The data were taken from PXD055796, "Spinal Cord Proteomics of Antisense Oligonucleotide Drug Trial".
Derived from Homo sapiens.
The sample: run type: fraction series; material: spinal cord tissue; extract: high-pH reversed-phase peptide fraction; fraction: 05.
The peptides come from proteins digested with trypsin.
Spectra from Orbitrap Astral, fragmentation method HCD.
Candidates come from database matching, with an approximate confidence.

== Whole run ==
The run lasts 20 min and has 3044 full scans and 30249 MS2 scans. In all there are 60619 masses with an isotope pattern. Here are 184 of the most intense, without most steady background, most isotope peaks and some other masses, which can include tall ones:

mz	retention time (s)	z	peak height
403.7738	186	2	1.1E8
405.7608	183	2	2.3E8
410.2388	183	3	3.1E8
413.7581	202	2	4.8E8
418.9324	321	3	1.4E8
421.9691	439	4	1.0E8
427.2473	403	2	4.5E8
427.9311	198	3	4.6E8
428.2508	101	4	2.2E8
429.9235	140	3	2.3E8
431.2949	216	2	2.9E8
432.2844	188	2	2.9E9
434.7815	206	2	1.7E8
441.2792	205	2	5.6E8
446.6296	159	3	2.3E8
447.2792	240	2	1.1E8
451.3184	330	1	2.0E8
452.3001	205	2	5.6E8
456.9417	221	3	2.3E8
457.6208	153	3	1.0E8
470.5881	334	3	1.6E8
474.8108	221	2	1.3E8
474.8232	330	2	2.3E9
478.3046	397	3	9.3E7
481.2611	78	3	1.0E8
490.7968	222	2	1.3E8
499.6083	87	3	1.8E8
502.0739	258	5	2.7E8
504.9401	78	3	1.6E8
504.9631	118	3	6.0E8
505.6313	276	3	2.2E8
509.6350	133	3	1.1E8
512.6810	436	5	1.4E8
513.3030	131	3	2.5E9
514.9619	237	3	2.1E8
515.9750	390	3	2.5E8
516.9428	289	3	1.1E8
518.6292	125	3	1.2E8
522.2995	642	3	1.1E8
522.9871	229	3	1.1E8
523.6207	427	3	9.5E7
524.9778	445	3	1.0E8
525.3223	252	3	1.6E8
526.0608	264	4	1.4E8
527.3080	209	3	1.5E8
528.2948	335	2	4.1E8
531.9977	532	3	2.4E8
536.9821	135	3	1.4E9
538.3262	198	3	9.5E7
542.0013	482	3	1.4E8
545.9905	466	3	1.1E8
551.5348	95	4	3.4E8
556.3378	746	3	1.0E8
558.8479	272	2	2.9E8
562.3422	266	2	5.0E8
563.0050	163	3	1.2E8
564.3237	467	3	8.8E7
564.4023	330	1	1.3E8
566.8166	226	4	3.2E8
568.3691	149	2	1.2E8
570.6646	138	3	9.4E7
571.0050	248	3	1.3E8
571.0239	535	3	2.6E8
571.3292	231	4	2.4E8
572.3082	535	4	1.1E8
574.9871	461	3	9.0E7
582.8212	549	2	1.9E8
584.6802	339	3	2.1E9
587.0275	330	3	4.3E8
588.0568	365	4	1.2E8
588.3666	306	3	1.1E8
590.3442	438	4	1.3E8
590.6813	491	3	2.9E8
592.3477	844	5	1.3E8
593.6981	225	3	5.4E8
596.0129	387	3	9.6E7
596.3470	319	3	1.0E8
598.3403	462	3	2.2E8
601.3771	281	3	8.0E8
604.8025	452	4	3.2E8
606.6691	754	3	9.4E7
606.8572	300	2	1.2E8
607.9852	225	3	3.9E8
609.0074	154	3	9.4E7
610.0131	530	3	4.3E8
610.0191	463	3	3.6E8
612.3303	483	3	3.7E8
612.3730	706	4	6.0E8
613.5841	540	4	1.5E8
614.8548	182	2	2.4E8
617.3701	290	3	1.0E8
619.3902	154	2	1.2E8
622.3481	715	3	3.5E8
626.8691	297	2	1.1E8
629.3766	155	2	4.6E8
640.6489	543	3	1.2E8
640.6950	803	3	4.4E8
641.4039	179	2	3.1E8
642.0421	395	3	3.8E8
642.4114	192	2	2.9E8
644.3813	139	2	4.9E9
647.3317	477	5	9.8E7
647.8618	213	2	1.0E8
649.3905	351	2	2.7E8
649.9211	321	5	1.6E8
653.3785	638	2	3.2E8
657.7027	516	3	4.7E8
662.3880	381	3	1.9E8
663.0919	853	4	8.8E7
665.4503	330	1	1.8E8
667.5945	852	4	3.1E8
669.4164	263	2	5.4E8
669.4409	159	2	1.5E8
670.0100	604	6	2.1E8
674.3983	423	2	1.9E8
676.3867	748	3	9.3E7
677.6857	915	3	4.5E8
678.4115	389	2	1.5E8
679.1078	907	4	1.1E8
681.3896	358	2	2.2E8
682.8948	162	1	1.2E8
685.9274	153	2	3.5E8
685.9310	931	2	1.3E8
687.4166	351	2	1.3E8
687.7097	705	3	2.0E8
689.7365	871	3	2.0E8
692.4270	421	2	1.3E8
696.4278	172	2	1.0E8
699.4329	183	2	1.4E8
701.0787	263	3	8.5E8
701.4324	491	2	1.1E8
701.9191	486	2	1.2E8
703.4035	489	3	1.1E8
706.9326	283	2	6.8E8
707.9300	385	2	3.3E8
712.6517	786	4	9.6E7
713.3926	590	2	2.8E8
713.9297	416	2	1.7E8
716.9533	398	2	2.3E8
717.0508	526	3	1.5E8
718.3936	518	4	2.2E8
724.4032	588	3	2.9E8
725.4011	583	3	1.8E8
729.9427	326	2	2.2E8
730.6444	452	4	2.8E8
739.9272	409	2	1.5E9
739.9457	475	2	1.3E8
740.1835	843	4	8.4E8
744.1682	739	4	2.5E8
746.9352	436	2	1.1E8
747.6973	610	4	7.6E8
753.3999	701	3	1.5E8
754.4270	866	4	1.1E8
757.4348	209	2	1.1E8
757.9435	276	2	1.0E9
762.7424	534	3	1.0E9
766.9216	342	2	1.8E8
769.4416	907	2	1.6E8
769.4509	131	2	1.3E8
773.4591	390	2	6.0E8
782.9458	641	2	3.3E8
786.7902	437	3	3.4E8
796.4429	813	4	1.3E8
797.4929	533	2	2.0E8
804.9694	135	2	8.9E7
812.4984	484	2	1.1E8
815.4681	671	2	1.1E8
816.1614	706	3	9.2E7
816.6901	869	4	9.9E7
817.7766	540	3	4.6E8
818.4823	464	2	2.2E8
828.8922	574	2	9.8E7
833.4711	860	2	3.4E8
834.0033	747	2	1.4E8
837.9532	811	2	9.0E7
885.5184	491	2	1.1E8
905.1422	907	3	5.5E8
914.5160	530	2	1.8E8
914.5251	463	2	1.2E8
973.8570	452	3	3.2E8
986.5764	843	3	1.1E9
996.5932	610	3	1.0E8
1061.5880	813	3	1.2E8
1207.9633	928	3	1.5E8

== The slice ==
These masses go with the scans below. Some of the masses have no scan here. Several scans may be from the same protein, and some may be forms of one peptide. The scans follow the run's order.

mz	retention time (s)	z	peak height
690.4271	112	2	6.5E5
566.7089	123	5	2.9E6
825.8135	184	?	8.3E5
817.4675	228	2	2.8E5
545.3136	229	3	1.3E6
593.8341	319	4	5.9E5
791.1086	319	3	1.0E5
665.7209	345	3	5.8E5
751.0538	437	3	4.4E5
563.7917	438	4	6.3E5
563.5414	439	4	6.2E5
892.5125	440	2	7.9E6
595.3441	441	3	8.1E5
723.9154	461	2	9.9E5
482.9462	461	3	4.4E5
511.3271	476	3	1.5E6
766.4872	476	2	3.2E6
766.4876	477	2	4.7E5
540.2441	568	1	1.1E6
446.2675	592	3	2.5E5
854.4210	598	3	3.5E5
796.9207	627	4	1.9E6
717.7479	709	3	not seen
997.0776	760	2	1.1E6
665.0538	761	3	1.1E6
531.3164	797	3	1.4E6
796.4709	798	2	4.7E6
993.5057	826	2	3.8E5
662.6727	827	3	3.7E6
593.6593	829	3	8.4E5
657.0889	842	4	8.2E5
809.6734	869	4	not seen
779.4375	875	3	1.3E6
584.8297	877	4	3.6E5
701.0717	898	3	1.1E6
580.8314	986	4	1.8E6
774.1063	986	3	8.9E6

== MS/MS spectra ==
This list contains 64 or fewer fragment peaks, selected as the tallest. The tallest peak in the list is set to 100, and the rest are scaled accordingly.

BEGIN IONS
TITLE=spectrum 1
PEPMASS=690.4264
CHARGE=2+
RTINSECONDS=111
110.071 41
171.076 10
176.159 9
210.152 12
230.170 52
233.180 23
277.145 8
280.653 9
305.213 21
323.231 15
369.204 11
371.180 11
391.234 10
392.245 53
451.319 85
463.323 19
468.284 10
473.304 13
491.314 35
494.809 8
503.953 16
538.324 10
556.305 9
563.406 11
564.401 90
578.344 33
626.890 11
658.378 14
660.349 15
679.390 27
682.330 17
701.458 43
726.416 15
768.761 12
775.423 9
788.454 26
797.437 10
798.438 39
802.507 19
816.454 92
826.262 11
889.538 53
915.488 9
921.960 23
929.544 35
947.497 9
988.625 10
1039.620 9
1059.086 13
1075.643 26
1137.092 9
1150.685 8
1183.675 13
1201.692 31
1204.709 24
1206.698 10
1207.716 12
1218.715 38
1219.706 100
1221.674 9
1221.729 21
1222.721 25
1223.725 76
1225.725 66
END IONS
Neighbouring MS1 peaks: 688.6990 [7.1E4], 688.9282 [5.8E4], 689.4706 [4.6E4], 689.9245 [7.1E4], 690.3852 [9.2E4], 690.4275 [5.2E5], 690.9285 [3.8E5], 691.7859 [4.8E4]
Possible sequences:
1. [+304.2071]-SSISHLK[+304.2071] [15%]
2. [+304.2071]-SSLSHLK[+304.2071] [15%]
The I/L forms fit the peaks equally well.
Marked peaks (first sequence): 816.45 (b5), 564.40 (y2), 451.32 (y1), 392.25 (b1), 701.46 (y3), 110.07 (H immonium), 798.44 (b5-H2O), 929.54 (b6), 679.39 (b4), 788.45 (a5), 305.21 (cleaved tag), 988.63 (y6), 494.81 (y6^2)

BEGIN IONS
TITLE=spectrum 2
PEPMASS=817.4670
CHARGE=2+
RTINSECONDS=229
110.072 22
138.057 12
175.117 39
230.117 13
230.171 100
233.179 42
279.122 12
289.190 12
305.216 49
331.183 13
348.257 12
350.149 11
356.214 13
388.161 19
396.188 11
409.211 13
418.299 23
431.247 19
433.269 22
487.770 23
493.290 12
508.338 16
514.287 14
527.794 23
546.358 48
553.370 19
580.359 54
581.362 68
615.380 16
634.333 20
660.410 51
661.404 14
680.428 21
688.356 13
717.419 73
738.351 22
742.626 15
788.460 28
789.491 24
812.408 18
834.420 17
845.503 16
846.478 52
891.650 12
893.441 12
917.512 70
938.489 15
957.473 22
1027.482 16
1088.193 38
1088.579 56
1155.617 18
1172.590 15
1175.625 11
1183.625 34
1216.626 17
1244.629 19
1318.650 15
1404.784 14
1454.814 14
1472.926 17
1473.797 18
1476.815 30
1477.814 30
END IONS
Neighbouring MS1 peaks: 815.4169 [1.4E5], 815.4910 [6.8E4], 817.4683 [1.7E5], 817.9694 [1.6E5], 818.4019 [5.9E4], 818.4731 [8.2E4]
Possible sequences:
1. [+304.2071]-LQNWAHEK[+304.2071] [99%]
Marked peaks: 717.42 (y3), 917.51 (b5), 1088.58 (y6), 580.36 (y2), 846.48 (b4), 660.41 (b3), 305.22 (cleaved tag), 546.36 (b2), 1183.63 (b7), 788.46 (y4), 418.30 (b1), 487.77 (y5^2), 527.79 (b6^2), 110.07 (H immonium), 1155.62 (a7), 1216.63 (y7)

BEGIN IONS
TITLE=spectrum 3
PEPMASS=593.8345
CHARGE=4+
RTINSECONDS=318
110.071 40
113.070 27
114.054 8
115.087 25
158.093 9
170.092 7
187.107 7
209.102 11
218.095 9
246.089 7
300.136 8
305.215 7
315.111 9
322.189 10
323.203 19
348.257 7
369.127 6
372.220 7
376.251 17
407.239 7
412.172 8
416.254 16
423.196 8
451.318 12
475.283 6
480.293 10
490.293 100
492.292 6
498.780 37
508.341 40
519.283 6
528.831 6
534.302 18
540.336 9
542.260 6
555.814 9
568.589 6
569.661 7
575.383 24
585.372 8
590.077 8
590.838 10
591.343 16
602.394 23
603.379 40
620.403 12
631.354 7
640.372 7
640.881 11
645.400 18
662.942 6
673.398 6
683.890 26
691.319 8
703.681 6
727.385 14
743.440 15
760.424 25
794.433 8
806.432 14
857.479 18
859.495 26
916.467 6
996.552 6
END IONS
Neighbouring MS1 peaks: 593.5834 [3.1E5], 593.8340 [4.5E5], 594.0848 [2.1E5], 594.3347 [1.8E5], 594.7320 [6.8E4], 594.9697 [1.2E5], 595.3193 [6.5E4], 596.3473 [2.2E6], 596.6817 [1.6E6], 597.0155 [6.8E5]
Possible sequences:
1. [+304.2071]-ANIRN[+0.9840]MSVIAHVDHGK[+304.2071] via the M+1 peak [80%]
2. [+304.2071]-AN[+0.9840]IRNMSVIAHVDHGK[+304.2071] via the M+1 peak [5%]
Marked peaks (first sequence): 490.29 (b2), 508.34 (y2), 603.38 (b3), 110.07 (H immonium), 498.78 (y6^2), 683.89 (y10^2), 859.50 (y5), 760.42 (y4), 575.38 (a3), 323.20 (y3^2), 645.40 (y3), 857.48 (b5-NH3), 534.30 (y7^2), 376.25 (b1), 591.34 (y8^2 isotope), 451.32 (y1), 209.10 (internal AH), 590.84 (y8^2), 585.37 (b3-H2O), 423.20 (internal AHVD), 640.37 (y9^2), 348.26 (a1), 305.22 (cleaved tag), 187.11 (internal SV), 996.55 (y6)

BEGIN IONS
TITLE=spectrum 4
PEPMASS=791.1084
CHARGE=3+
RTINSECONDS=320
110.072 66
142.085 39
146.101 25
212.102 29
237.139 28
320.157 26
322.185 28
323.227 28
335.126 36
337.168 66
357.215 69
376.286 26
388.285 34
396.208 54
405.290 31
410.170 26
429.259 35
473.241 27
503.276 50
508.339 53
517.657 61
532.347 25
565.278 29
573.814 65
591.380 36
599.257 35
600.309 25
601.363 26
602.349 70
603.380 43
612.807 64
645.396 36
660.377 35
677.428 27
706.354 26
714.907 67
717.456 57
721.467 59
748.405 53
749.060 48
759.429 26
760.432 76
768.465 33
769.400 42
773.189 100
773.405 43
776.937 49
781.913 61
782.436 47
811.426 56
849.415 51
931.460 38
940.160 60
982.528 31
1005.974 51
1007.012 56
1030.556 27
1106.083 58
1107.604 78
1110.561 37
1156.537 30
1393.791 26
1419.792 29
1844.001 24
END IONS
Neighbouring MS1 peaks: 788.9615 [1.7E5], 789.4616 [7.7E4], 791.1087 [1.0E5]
Possible sequences: unidentified

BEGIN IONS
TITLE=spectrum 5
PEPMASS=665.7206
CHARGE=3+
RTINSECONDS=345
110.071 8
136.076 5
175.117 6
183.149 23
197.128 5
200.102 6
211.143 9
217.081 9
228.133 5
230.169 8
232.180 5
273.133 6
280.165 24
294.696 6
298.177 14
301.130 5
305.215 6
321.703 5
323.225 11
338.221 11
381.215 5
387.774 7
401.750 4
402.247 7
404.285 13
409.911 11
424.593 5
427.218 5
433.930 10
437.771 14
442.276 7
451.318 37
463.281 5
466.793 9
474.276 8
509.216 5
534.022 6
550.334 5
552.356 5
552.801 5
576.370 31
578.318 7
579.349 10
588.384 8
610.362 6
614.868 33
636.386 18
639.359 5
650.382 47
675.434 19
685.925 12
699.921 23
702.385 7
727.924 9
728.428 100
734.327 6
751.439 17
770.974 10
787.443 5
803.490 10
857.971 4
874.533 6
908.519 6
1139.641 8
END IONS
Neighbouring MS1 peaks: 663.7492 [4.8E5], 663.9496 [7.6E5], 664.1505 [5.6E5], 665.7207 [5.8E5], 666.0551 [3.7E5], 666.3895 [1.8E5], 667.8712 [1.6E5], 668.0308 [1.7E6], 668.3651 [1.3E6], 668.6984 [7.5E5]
Possible sequences:
1. [+304.2071]-SALVQAQLEYHK[+304.2071] [99%]
Marked peaks: 451.32 (y1), 576.37 (b3), 675.43 (b4), 751.44 (y3), 803.49 (b5), 110.07 (H immonium), 588.38 (y2), 305.22 (cleaved tag), 294.70 (y2^2), 874.53 (b6), 463.28 (b2), 136.08 (Y immonium), 552.80 (y6-NH3^2)

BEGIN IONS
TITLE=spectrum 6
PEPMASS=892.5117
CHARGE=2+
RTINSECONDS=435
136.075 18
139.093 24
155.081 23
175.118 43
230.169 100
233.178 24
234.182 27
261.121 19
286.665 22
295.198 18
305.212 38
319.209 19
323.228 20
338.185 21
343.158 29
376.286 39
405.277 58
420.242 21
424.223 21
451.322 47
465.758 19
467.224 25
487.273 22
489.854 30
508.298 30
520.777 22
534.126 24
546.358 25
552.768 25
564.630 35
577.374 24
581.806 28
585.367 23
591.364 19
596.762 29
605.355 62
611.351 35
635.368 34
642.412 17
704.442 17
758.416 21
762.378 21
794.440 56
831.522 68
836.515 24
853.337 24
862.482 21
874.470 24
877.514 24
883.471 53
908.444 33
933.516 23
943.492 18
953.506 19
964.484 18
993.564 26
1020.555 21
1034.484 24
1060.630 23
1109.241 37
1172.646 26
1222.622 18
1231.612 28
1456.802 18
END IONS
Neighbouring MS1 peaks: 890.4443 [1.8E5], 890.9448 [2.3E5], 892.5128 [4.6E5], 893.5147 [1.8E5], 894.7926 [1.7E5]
Possible sequences:
1. [+304.2071]-VNSIIIDNC[+57.0215]K[+304.2071] [90%]
Marked peaks: 831.52 (b5), 605.36 (b3), 451.32 (y1), 376.29 (a1), 611.35 (y2), 577.37 (a3), 953.51 (y5)

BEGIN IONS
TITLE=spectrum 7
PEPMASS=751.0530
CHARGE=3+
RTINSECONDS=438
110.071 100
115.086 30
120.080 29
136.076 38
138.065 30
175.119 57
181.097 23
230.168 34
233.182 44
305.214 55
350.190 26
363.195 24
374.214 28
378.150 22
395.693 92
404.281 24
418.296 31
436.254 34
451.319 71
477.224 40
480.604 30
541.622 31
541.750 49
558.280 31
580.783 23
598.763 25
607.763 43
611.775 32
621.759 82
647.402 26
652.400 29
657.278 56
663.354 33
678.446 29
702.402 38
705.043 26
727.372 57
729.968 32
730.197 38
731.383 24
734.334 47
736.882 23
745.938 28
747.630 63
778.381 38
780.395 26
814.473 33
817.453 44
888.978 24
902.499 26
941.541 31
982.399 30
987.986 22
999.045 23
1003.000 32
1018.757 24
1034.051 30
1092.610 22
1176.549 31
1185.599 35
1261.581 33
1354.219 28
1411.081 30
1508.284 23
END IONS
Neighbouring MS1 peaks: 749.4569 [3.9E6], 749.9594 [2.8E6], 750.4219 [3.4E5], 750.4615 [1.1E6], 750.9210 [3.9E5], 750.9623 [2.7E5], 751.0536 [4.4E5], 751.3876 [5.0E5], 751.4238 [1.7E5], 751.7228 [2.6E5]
Possible sequences:
1. [+304.2071]-TC[+57.0215]SHYEC[+57.0215]AFLGGLK[+304.2071] [98%]
Marked peaks: 110.07 (H immonium), 395.69 (b4^2), 621.76 (b7^2), 451.32 (y1), 657.28 (b8^2), 305.21 (cleaved tag), 541.75 (b6^2), 477.22 (b5^2), 136.08 (Y immonium), 120.08 (F immonium), 678.45 (y4), 731.38 (y10^2)

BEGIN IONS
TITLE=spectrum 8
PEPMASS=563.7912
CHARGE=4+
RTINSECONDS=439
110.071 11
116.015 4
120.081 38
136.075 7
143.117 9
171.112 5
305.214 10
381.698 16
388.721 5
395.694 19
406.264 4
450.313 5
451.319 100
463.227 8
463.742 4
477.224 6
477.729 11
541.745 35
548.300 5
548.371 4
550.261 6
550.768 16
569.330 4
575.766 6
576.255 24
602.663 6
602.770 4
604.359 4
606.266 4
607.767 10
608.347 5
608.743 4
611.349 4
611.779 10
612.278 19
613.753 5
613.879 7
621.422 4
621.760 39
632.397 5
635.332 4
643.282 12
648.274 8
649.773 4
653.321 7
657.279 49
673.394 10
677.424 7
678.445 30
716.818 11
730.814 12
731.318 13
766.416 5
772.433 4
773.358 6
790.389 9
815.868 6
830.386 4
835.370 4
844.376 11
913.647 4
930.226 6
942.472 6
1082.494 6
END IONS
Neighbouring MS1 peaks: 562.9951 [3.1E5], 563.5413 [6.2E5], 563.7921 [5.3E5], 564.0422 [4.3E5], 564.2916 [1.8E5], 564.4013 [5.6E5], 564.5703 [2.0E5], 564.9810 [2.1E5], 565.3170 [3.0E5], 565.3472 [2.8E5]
Possible sequences:
1. [+304.2071]-TC[+57.0215]SHYEC[+57.0215]AFLGGLK[+304.2071] via the M+1 peak [99%]
Marked peaks: 451.32 (y1), 657.28 (b8^2), 621.76 (b7^2), 120.08 (F immonium), 541.75 (b6^2), 678.45 (y4), 395.69 (b4^2), 731.32 (b9^2 isotope), 730.81 (b9^2), 477.73 (b5^2 isotope), 110.07 (H immonium), 844.38 (b12^2), 305.21 (cleaved tag), 143.12 (internal LG-CO), 790.39 (b4), 648.27 (b8-H2O^2), 136.08 (Y immonium), 653.32 (b3), 815.87 (b11^2), 477.22 (b5^2), 1082.49 (b6), 171.11 (internal LG), 621.42 (y3), 406.26 (b1), 835.37 (b12-H2O^2)

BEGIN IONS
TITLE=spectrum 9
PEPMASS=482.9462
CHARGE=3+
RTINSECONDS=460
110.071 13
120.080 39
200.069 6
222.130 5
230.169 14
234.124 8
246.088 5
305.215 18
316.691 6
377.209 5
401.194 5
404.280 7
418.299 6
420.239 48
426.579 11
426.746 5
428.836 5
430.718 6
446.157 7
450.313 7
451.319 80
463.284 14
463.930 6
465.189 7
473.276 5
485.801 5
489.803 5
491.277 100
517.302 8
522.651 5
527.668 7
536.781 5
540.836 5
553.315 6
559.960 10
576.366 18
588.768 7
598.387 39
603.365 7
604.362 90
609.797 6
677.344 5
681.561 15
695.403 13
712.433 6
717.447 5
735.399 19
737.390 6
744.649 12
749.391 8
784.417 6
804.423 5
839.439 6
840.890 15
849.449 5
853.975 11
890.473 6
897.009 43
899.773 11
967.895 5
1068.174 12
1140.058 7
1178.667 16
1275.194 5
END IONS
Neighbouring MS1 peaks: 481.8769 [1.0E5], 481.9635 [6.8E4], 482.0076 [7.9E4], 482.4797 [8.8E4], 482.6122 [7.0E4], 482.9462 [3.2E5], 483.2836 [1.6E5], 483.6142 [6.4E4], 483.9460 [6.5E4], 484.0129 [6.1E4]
Possible sequences:
1. [+304.2071]-DAIMNFK[+304.2071] [99%]
Marked peaks: 491.28 (b2), 604.36 (b3), 451.32 (y1), 420.24 (b1), 598.39 (y2), 120.08 (F immonium), 735.40 (b4), 305.22 (cleaved tag), 576.37 (a3), 463.28 (a2), 695.40 (y3-NH3), 712.43 (y3), 246.09 (internal MN), 849.45 (b5)

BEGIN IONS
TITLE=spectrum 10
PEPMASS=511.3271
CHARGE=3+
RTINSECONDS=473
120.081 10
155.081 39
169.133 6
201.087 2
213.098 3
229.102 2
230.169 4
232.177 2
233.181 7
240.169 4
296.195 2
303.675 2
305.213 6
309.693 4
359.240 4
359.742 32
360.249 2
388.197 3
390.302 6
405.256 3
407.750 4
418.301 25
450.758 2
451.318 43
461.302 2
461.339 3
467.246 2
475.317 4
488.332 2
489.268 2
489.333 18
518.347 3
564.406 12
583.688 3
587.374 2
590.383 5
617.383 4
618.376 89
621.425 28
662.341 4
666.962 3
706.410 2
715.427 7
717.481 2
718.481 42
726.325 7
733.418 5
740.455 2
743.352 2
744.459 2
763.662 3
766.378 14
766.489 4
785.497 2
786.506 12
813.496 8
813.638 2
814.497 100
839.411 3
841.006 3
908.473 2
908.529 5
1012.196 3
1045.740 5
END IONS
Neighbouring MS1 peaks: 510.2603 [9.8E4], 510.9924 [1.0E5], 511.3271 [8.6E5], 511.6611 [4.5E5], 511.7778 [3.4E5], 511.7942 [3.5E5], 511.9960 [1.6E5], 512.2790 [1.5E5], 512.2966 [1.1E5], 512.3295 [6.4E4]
Possible sequences:
1. [+304.2071]-LAEPVPGIK[+304.2071] [99%]
Marked peaks: 814.50 (b5), 618.38 (b3), 451.32 (y1), 718.48 (y4), 155.08 (internal PG), 359.74 (y4^2), 621.43 (y3), 418.30 (b1), 489.33 (b2), 786.51 (a5), 564.41 (y2), 715.43 (b4), 390.30 (a1), 305.21 (cleaved tag), 590.38 (a3), 766.49 (precursor^2), 461.34 (a2), 201.09 (internal AE)

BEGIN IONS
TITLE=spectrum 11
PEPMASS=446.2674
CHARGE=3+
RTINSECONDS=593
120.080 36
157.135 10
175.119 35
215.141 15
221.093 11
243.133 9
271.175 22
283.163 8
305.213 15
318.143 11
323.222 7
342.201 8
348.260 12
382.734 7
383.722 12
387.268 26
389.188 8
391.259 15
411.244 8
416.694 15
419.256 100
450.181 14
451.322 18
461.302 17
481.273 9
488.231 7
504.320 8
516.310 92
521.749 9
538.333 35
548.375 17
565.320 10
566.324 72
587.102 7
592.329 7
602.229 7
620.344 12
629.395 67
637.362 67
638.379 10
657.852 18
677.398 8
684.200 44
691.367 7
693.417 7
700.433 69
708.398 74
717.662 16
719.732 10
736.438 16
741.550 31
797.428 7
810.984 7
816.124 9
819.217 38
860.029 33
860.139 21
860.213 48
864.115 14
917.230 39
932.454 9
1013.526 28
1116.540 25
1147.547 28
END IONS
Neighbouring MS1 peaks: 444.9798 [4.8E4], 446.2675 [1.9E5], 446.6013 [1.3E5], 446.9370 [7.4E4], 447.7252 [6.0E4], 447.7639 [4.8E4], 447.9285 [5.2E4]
Possible sequences:
1. [+304.2071]-NFAALEVLR [99%]
Marked peaks: 419.26 (b1), 516.31 (y4), 708.40 (b4), 566.32 (b2), 700.43 (y6), 629.40 (y5), 637.36 (b3), 120.08 (F immonium), 175.12 (y1), 538.33 (a2), 387.27 (y3), 271.18 (y2-NH3), 391.26 (a1), 305.21 (cleaved tag), 215.14 (internal LE-CO), 243.13 (internal LE), 342.20 (internal LEV), 691.37 (b4-NH3)

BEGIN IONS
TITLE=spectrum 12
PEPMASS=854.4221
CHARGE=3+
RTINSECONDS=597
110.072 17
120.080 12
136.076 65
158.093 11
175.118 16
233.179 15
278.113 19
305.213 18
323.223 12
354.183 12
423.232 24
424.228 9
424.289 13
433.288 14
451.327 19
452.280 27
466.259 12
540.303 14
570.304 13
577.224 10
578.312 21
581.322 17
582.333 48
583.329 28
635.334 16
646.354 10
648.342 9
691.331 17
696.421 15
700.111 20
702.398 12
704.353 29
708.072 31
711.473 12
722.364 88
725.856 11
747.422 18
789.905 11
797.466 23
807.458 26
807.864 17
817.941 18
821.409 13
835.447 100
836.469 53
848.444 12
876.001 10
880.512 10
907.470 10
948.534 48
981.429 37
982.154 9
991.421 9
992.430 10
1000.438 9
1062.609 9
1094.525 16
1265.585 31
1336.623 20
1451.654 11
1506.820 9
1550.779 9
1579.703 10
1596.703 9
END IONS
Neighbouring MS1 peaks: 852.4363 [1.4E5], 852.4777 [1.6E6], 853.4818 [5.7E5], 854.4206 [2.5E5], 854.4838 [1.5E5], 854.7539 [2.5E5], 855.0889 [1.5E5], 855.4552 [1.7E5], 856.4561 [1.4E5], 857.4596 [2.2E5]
Possible sequences:
1. [+304.2071]-ASDGSLLYNAGNIC[+57.0215]NHFFTR [99%]
Marked peaks: 835.45 (b6), 722.36 (b5), 136.08 (Y immonium), 948.53 (b7), 981.43 (y7), 1265.59 (y10), 704.35 (b5-H2O), 807.46 (a6), 423.23 (y3), 578.31 (b3), 1336.62 (y11), 278.11 (internal YN), 305.21 (cleaved tag), 110.07 (H immonium), 175.12 (y1), 1094.53 (y8), 635.33 (b4), 821.41 (y6), 570.30 (y4), 120.08 (F immonium), 354.18 (y5^2), 158.09 (y1-NH3), 1596.70 (y13-NH3)

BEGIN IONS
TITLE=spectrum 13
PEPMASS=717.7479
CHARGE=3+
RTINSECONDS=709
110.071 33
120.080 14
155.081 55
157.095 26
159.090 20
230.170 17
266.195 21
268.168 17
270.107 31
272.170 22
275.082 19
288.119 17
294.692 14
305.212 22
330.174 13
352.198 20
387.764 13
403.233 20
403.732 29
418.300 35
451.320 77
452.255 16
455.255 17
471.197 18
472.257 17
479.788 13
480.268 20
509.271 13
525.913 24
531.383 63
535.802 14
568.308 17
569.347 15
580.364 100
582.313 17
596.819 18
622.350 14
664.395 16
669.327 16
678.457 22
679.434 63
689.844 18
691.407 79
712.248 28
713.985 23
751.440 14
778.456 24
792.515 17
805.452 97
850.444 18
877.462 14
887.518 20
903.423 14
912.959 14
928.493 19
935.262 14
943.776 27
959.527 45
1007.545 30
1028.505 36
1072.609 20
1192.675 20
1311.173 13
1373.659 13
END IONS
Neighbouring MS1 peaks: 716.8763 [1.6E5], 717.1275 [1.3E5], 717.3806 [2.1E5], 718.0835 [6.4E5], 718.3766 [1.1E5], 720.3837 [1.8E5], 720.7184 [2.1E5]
Possible sequences:
1. [+304.2071]-LLC[+57.0215]NPGLADTIVEK[+304.2071] [99%]
Marked peaks: 580.36 (y2), 805.45 (b4), 691.41 (b3), 451.32 (y1), 679.43 (y3), 531.38 (b2), 959.53 (b6), 418.30 (b1), 270.11 (internal ADT-H2O), 305.21 (cleaved tag), 1072.61 (b7), 288.12 (internal ADT), 268.17 (internal PGL), 792.52 (y4)

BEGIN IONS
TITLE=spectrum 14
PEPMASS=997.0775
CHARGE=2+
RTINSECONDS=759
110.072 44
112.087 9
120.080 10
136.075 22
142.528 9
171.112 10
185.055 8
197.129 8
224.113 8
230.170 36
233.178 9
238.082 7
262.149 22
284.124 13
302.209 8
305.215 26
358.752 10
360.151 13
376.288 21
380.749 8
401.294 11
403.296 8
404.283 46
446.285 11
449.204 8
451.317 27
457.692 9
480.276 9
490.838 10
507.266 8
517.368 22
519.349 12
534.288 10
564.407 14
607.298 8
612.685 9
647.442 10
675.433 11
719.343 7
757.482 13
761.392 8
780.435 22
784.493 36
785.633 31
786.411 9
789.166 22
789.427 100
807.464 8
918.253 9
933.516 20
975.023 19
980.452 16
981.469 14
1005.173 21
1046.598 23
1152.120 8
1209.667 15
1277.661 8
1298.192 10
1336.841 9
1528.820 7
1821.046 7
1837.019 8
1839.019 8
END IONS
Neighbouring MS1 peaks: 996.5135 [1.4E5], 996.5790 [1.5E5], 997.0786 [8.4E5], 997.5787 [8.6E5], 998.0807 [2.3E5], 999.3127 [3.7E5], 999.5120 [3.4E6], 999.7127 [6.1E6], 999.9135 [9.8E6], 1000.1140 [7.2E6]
Possible sequences:
1. [+304.2071]-VLGTEELYGYLK[+304.2071] [99%]
Marked peaks: 404.28 (b1), 784.49 (y4), 451.32 (y1), 305.22 (cleaved tag), 1046.60 (b7), 517.37 (b2), 136.08 (Y immonium), 376.29 (a1), 933.52 (b6), 1209.67 (b8), 564.41 (y2), 675.43 (b4), 647.44 (a4)

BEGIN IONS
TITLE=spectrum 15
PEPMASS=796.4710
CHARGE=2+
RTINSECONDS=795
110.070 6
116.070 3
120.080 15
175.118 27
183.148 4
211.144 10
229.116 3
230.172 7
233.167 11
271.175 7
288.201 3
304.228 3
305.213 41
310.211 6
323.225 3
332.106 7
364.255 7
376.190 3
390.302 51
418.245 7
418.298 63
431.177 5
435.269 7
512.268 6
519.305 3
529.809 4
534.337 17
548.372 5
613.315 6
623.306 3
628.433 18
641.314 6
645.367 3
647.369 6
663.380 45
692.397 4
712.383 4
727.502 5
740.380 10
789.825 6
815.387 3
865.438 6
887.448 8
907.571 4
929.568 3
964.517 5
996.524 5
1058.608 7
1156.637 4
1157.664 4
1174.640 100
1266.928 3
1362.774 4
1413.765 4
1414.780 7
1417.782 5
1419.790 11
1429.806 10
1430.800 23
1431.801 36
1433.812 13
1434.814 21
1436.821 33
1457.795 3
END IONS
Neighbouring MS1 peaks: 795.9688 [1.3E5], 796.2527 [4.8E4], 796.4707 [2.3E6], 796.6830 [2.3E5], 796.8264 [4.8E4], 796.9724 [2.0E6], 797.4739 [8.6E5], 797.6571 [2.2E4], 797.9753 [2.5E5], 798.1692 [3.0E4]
Possible sequences:
1. [+304.2071]-LPLVSDEVFIR [99%]
Marked peaks: 1174.64 (y10), 418.30 (b1), 390.30 (a1), 663.38 (y5), 305.21 (cleaved tag), 175.12 (y1), 628.43 (b3), 534.34 (y4), 120.08 (F immonium), 211.14 (internal PL), 435.27 (y3), 418.25 (y3-NH3), 271.18 (y2-NH3), 332.11 (internal SDE), 1058.61 (b7), 641.31 (internal PLVSDE), 865.44 (y7), 310.21 (internal PLV), 512.27 (internal PLVSD), 964.52 (y8), 727.50 (b4), 431.18 (internal VSDE), 1156.64 (y10-H2O), 183.15 (internal PL-CO), 1157.66 (b8), 229.12 (internal EV), 288.20 (y2), 929.57 (b6), 645.37 (y5-H2O)

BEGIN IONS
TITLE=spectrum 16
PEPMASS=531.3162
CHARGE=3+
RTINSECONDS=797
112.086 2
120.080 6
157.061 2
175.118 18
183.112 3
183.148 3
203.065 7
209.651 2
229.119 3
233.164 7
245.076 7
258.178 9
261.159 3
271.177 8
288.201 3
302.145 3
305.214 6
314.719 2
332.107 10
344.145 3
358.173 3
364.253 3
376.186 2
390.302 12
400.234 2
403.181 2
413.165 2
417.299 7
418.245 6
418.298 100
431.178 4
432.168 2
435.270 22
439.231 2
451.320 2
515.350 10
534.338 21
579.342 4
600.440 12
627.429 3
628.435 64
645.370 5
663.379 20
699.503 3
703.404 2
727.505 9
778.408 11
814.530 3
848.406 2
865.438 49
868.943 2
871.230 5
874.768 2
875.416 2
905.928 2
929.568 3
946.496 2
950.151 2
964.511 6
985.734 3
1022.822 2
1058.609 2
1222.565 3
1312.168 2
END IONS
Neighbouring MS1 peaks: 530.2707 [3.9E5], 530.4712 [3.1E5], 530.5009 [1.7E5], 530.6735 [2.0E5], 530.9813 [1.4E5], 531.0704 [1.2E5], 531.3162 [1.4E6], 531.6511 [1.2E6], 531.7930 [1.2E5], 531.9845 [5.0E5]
Same neutral mass as scan 15, at another charge and at about the same time. The peaks in common include that scan's b7, y1, y2, y3, y4, y5, y7 and y8.
Possible sequences:
1. [+304.2071]-LPLVSDEVFIR [99%]
Marked peaks: 418.30 (b1), 628.44 (b3), 865.44 (y7), 435.27 (y3), 534.34 (y4), 663.38 (y5), 175.12 (y1), 390.30 (a1), 600.44 (a3), 778.41 (y6), 332.11 (internal SDE), 515.35 (b2), 727.51 (b4), 271.18 (y2-NH3), 233.16 (internal FI-CO), 245.08 (internal DE), 203.07 (internal SD), 418.25 (y3-NH3), 120.08 (F immonium), 964.51 (y8), 305.21 (cleaved tag), 645.37 (y5-H2O), 431.18 (internal VSDE), 814.53 (b5), 699.50 (a4), 288.20 (y2), 929.57 (b6), 344.15 (internal DEV), 229.12 (internal EV), 358.17 (internal EVF-H2O), 261.16 (internal FI), 112.09 (R-NH3 immonium), 376.19 (internal EVF), 946.50 (y8-H2O), 1058.61 (b7), 848.41 (y7-NH3)

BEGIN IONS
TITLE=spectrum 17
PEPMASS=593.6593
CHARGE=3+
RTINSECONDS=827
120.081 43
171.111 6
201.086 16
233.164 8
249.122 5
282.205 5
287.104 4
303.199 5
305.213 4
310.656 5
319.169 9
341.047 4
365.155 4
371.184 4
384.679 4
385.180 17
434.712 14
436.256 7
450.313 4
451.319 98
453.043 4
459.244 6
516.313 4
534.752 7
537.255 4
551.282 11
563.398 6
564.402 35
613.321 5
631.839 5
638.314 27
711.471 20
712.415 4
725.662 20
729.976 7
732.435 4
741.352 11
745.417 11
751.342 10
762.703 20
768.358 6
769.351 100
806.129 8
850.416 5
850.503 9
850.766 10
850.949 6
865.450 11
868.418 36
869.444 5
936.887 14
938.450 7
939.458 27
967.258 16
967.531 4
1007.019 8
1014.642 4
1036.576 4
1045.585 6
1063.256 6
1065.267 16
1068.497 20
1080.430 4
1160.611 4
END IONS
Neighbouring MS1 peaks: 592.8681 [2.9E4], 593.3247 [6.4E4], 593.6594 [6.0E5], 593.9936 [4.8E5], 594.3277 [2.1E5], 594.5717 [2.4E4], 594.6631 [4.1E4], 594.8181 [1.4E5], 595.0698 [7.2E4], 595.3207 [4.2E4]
Possible sequences:
1. [+304.2071]-MDSMVAEFLK[+304.2071] [99%]
Marked peaks: 769.35 (b4), 451.32 (y1), 120.08 (F immonium), 868.42 (b5), 564.40 (y2), 638.31 (b3), 939.46 (b6), 1068.50 (b7), 711.47 (y3), 201.09 (internal AE), 551.28 (b2), 751.34 (b4-H2O), 436.26 (b1), 171.11 (internal VA), 850.42 (b5-H2O), 305.21 (cleaved tag)

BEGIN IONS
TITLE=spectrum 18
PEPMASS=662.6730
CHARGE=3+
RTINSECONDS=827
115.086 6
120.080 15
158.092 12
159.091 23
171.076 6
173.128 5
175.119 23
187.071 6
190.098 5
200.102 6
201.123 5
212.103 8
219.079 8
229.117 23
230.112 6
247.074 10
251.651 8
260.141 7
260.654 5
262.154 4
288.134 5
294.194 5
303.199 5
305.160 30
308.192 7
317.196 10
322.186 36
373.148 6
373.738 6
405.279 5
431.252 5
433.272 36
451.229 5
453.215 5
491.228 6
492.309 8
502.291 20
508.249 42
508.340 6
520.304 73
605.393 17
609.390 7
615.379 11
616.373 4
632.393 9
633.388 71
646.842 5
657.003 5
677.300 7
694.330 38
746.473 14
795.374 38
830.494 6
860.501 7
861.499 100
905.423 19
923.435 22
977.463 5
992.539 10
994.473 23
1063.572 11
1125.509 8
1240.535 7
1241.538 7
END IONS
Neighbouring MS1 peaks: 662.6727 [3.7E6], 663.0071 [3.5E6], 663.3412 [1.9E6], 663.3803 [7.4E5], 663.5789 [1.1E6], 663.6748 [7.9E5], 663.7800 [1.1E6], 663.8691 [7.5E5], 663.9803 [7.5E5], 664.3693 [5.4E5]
Possible sequences:
1. [+304.2071]-QSLLDMAQTWGEFR [99%]
Marked peaks: 861.50 (b5), 520.30 (b2), 633.39 (b3), 508.25 (y4), 795.37 (y6), 694.33 (y5), 433.27 (b1), 322.19 (y2), 305.16 (y2-NH3), 175.12 (y1), 229.12 (internal LD), 994.47 (y8), 159.09 (W immonium), 923.44 (y7), 502.29 (b2-H2O), 905.42 (y7-H2O), 605.39 (a3), 120.08 (F immonium), 746.47 (b4), 158.09 (y1-NH3), 1063.57 (b7), 615.38 (b3-H2O), 992.54 (b6), 247.07 (internal DM), 219.08 (internal DM-CO), 492.31 (a2), 1125.51 (y9), 212.10 (internal QT-H2O), 1241.54 (y10 isotope), 677.30 (y5-NH3), 260.14 (internal TW-CO), 1240.54 (y10), 230.11 (internal QT), 491.23 (y4-NH3), 373.15 (internal WGE), 187.07 (internal GE), 200.10 (internal AQ), 451.23 (y3), 657.00 (precursor-NH3^3), 173.13 (internal SL-CO), 201.12 (internal SL), 453.22 (y7-H2O^2), 288.13 (internal TW), 405.28 (a1)

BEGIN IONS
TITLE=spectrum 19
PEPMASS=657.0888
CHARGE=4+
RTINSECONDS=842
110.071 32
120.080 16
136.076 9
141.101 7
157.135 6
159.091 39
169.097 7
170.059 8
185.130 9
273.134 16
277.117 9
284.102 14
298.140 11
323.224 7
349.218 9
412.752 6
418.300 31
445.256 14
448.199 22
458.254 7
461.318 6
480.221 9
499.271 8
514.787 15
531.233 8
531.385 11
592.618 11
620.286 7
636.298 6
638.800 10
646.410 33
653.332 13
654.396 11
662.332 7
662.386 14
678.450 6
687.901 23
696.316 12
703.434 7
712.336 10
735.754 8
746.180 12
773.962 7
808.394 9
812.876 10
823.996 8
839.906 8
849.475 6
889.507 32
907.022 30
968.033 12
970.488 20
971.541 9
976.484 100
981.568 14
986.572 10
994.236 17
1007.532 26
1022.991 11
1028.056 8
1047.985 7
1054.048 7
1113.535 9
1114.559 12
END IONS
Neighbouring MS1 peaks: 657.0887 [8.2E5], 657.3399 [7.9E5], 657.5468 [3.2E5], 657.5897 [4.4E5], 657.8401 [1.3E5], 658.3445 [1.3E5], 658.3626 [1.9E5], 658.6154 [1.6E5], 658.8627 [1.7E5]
Possible sequences:
1. [+304.2071]-LIDWGLAEFYHPAQEYNVR [99%]
Marked peaks: 976.48 (y8), 159.09 (W immonium), 646.41 (b3), 110.07 (H immonium), 889.51 (b5), 418.30 (b1), 448.20 (internal FYH), 120.08 (F immonium), 531.39 (b2), 712.34 (y11^2), 638.80 (y10^2), 808.39 (y6), 1113.54 (y9), 136.08 (Y immonium), 1047.99 (y17^2), 662.33 (y5-H2O)

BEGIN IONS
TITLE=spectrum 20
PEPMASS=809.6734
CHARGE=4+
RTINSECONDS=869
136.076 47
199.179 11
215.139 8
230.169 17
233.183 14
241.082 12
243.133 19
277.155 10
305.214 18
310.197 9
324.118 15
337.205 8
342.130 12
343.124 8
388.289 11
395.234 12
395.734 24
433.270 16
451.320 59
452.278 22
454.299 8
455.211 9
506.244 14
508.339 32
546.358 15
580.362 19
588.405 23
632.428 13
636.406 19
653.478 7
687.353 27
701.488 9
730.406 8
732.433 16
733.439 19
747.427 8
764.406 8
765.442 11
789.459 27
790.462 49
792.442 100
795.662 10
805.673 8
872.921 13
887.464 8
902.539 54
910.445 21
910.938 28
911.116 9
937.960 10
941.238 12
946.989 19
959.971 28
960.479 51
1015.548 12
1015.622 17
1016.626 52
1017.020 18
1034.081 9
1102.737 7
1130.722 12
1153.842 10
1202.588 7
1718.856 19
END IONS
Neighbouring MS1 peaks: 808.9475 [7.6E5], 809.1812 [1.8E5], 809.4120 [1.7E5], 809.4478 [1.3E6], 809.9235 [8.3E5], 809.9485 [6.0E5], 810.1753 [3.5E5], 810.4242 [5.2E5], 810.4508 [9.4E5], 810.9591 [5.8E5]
Possible sequences:
1. [+304.2071]-ALVLC[+57.0215]QMHDFQDGVLYLYEQGK[+304.2071] [90%]
Marked peaks: 451.32 (y1), 960.48 (b14^2 isotope), 136.08 (Y immonium), 508.34 (y2), 959.97 (b14^2), 588.41 (b3), 910.45 (b13^2), 636.41 (y3), 305.21 (cleaved tag), 872.92 (b12-H2O^2), 765.44 (y4), 701.49 (b4), 747.43 (y4-H2O)

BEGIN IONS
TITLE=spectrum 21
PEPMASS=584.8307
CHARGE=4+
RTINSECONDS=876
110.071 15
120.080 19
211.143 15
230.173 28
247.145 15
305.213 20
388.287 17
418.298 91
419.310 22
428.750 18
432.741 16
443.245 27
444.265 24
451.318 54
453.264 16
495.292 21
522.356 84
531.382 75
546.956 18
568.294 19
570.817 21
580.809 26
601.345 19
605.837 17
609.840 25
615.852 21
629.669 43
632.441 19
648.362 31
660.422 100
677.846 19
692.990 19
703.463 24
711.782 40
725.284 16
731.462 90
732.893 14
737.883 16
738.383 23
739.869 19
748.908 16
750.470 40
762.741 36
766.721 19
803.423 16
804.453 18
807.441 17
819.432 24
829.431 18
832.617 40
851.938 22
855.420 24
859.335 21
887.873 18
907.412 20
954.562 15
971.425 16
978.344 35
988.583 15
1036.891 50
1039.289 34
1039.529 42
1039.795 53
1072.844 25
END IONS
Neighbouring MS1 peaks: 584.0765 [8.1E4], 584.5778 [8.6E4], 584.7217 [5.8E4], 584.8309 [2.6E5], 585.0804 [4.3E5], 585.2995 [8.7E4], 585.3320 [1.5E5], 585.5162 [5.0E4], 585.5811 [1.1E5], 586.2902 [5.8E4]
Possible sequences:
1. [+304.2071]-LLEALDEM[+15.9949]LTHDIAK[+304.2071] [99%]
Marked peaks: 660.42 (b3), 418.30 (b1), 731.46 (b4), 522.36 (y2), 531.38 (b2), 451.32 (y1), 750.47 (y4), 703.46 (a4), 444.27 (y5^2), 738.38 (y10-NH3^2), 615.85 (y8-H2O^2), 305.21 (cleaved tag), 632.44 (a3), 737.88 (y10-H2O^2), 803.42 (y11^2), 110.07 (H immonium), 988.58 (y6)

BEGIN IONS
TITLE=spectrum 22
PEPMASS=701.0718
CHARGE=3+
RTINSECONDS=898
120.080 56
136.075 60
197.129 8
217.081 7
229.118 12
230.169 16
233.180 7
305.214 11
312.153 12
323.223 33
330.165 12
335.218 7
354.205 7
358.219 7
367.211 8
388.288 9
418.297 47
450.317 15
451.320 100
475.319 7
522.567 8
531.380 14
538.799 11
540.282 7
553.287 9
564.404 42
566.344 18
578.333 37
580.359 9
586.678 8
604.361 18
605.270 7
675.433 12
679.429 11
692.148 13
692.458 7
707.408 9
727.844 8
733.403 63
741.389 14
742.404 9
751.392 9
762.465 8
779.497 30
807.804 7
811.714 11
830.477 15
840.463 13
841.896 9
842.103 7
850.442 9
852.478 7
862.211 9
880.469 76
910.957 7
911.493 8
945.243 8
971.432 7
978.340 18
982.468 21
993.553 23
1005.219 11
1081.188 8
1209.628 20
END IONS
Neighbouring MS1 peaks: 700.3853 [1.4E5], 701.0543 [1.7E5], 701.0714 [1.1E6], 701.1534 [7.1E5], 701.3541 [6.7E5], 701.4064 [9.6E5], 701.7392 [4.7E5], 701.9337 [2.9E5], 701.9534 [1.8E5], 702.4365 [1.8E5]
Possible sequences:
1. [+304.2071]-IGEEFLTDLSQLK[+304.2071] [99%]
Marked peaks: 451.32 (y1), 880.47 (b5), 733.40 (b4), 120.08 (F immonium), 418.30 (b1), 564.40 (y2), 779.50 (y4), 993.55 (b6), 1209.63 (b8), 604.36 (b3), 312.15 (internal LTD-H2O), 229.12 (internal DL), 675.43 (y3-NH3), 330.17 (internal LTD), 305.21 (cleaved tag), 762.47 (y4-NH3), 852.48 (a5), 692.46 (y3), 475.32 (b2), 217.08 (internal TD)

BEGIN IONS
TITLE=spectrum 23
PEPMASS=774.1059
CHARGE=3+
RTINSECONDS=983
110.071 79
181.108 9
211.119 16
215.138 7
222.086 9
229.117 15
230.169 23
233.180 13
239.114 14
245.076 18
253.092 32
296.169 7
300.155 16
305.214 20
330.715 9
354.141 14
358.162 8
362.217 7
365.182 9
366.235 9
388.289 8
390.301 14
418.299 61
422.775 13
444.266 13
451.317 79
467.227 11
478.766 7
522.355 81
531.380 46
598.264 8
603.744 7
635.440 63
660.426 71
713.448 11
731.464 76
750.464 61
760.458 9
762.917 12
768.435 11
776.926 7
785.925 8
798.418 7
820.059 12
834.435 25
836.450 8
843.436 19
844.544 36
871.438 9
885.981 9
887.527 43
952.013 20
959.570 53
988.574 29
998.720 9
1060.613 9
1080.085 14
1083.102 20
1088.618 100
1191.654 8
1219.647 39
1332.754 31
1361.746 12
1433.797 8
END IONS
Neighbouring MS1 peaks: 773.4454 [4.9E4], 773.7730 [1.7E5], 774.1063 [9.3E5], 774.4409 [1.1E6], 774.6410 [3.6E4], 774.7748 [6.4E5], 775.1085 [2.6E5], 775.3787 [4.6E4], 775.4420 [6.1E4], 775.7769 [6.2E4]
Against scan 21, this peptide measures about 16.00 Da lighter. Recurring here: scan 21's b2, b3, b4, y1, y2, y4, y5^2 and y6.
Possible sequences:
1. [+304.2071]-LLEALDEMLTHDIAK[+304.2071] [99%]
Marked peaks: 1088.62 (b7), 522.36 (y2), 110.07 (H immonium), 451.32 (y1), 731.46 (b4), 660.43 (b3), 635.44 (y3), 750.46 (y4), 418.30 (b1), 959.57 (b6), 531.38 (b2), 887.53 (y5), 1219.65 (b8), 844.54 (b5), 253.09 (internal HD), 1332.75 (b9), 988.57 (y6), 834.44 (b12-H2O^2), 305.21 (cleaved tag), 952.01 (y14^2), 843.44 (b12^2), 245.08 (internal DE), 300.16 (internal ALD), 211.12 (internal TH-CO), 229.12 (internal LD), 390.30 (a1), 354.14 (internal THD), 239.11 (internal TH), 444.27 (y5^2), 1361.75 (y9), 467.23 (internal LTHD), 713.45 (b4-H2O), 768.44 (precursor-NH3^3), 1060.61 (a7), 1433.80 (b10), 785.93 (b11^2), 1191.65 (a8), 358.16 (internal LDE), 215.14 (internal LT), 776.93 (b11-H2O^2)

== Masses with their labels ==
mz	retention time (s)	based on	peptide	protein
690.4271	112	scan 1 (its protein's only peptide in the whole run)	[+304.2071]-SSISHLK[+304.2071] (only a guess)	PHF19 (or a close relative), if the peptide is right (rests on one peptide)
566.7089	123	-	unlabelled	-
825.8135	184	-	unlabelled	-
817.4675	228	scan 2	[+304.2071]-LQNWAHEK[+304.2071]	VPS11
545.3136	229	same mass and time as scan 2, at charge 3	[+304.2071]-LQNWAHEK[+304.2071]	VPS11
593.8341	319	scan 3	[+304.2071]-ANIRN[+0.9840]MSVIAHVDHGK[+304.2071] via the M+1 peak (uncertain)	EEF2
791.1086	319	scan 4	unlabelled	-
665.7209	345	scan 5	[+304.2071]-SALVQAQLEYHK[+304.2071]	SH3GL2
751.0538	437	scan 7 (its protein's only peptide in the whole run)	[+304.2071]-TC[+57.0215]SHYEC[+57.0215]AFLGGLK[+304.2071]	ART3 (rests on one peptide)
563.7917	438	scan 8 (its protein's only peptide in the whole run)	[+304.2071]-TC[+57.0215]SHYEC[+57.0215]AFLGGLK[+304.2071] via the M+1 peak	ART3 (rests on one peptide)
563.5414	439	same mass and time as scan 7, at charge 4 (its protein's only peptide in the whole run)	[+304.2071]-TC[+57.0215]SHYEC[+57.0215]AFLGGLK[+304.2071]	ART3 (rests on one peptide)
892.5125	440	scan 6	[+304.2071]-VNSIIIDNC[+57.0215]K[+304.2071]	CAP2
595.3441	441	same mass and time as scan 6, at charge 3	[+304.2071]-VNSIIIDNC[+57.0215]K[+304.2071]	CAP2
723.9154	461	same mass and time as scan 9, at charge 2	[+304.2071]-DAIMNFK[+304.2071]	EEF2
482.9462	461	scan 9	[+304.2071]-DAIMNFK[+304.2071]	EEF2
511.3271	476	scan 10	[+304.2071]-LAEPVPGIK[+304.2071]	UBE2N (or a close relative)
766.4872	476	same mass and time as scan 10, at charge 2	[+304.2071]-LAEPVPGIK[+304.2071]	UBE2N (or a close relative)
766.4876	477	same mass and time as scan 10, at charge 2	[+304.2071]-LAEPVPGIK[+304.2071]	UBE2N (or a close relative)
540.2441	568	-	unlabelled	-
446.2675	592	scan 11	[+304.2071]-NFAALEVLR	UAP1L1
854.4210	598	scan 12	[+304.2071]-ASDGSLLYNAGNIC[+57.0215]NHFFTR	UAP1L1
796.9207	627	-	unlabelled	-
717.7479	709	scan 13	[+304.2071]-LLC[+57.0215]NPGLADTIVEK[+304.2071]	PYGB
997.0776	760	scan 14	[+304.2071]-VLGTEELYGYLK[+304.2071]	CSNK2A2
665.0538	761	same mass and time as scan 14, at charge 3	[+304.2071]-VLGTEELYGYLK[+304.2071]	CSNK2A2
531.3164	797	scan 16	[+304.2071]-LPLVSDEVFIR	PYGB
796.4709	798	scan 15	[+304.2071]-LPLVSDEVFIR	PYGB
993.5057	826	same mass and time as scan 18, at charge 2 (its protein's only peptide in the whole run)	[+304.2071]-QSLLDMAQTWGEFR	BCAT2 (rests on one peptide)
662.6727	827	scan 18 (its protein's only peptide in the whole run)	[+304.2071]-QSLLDMAQTWGEFR	BCAT2 (rests on one peptide)
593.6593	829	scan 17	[+304.2071]-MDSMVAEFLK[+304.2071]	CAP2
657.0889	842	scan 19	[+304.2071]-LIDWGLAEFYHPAQEYNVR	CSNK2A2
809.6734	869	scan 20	[+304.2071]-ALVLC[+57.0215]QMHDFQDGVLYLYEQGK[+304.2071]	VPS11
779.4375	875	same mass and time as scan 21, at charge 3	[+304.2071]-LLEALDEM[+15.9949]LTHDIAK[+304.2071]	EHD2
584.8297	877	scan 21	[+304.2071]-LLEALDEM[+15.9949]LTHDIAK[+304.2071]	EHD2
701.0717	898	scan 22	[+304.2071]-IGEEFLTDLSQLK[+304.2071]	PYGB
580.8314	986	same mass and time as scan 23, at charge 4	[+304.2071]-LLEALDEMLTHDIAK[+304.2071]	EHD2
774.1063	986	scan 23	[+304.2071]-LLEALDEMLTHDIAK[+304.2071]	EHD2

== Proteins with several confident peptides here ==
- Scans 2 and 20: 2 peptides of Vacuolar protein sorting-associated protein 11 homolog (VPS11, Q9H270). These scans cover residues 631-638 and 666-687 of its 941 residues.
- Scans 3 and 9: 2 peptides of Elongation factor 2 (EEF2, P13639). These scans cover residues 17-32 and 302-308 of its 858 residues.
- Scans 6 and 17: 2 peptides of Adenylyl cyclase-associated protein 2 (CAP2, P40123). These scans cover residues 53-62 and 370-379 of its 477 residues.
- Scans 11 and 12: 2 peptides of UDP-N-acetylhexosamine pyrophosphorylase-like protein 1 (UAP1L1, Q3KQV9). These scans cover residues 319-338 and 394-402 of its 507 residues.
- Scans 13, 15, 16 and 22: 3 peptides of Glycogen phosphorylase, brain form (PYGB, P11216). These scans cover residues 494-520 and 523-533 of its 843 residues.
- Scans 14 and 19: 2 peptides of Casein kinase II subunit alpha' (CSNK2A2, P19784). These scans cover residues 174-192 and 249-260 of its 350 residues.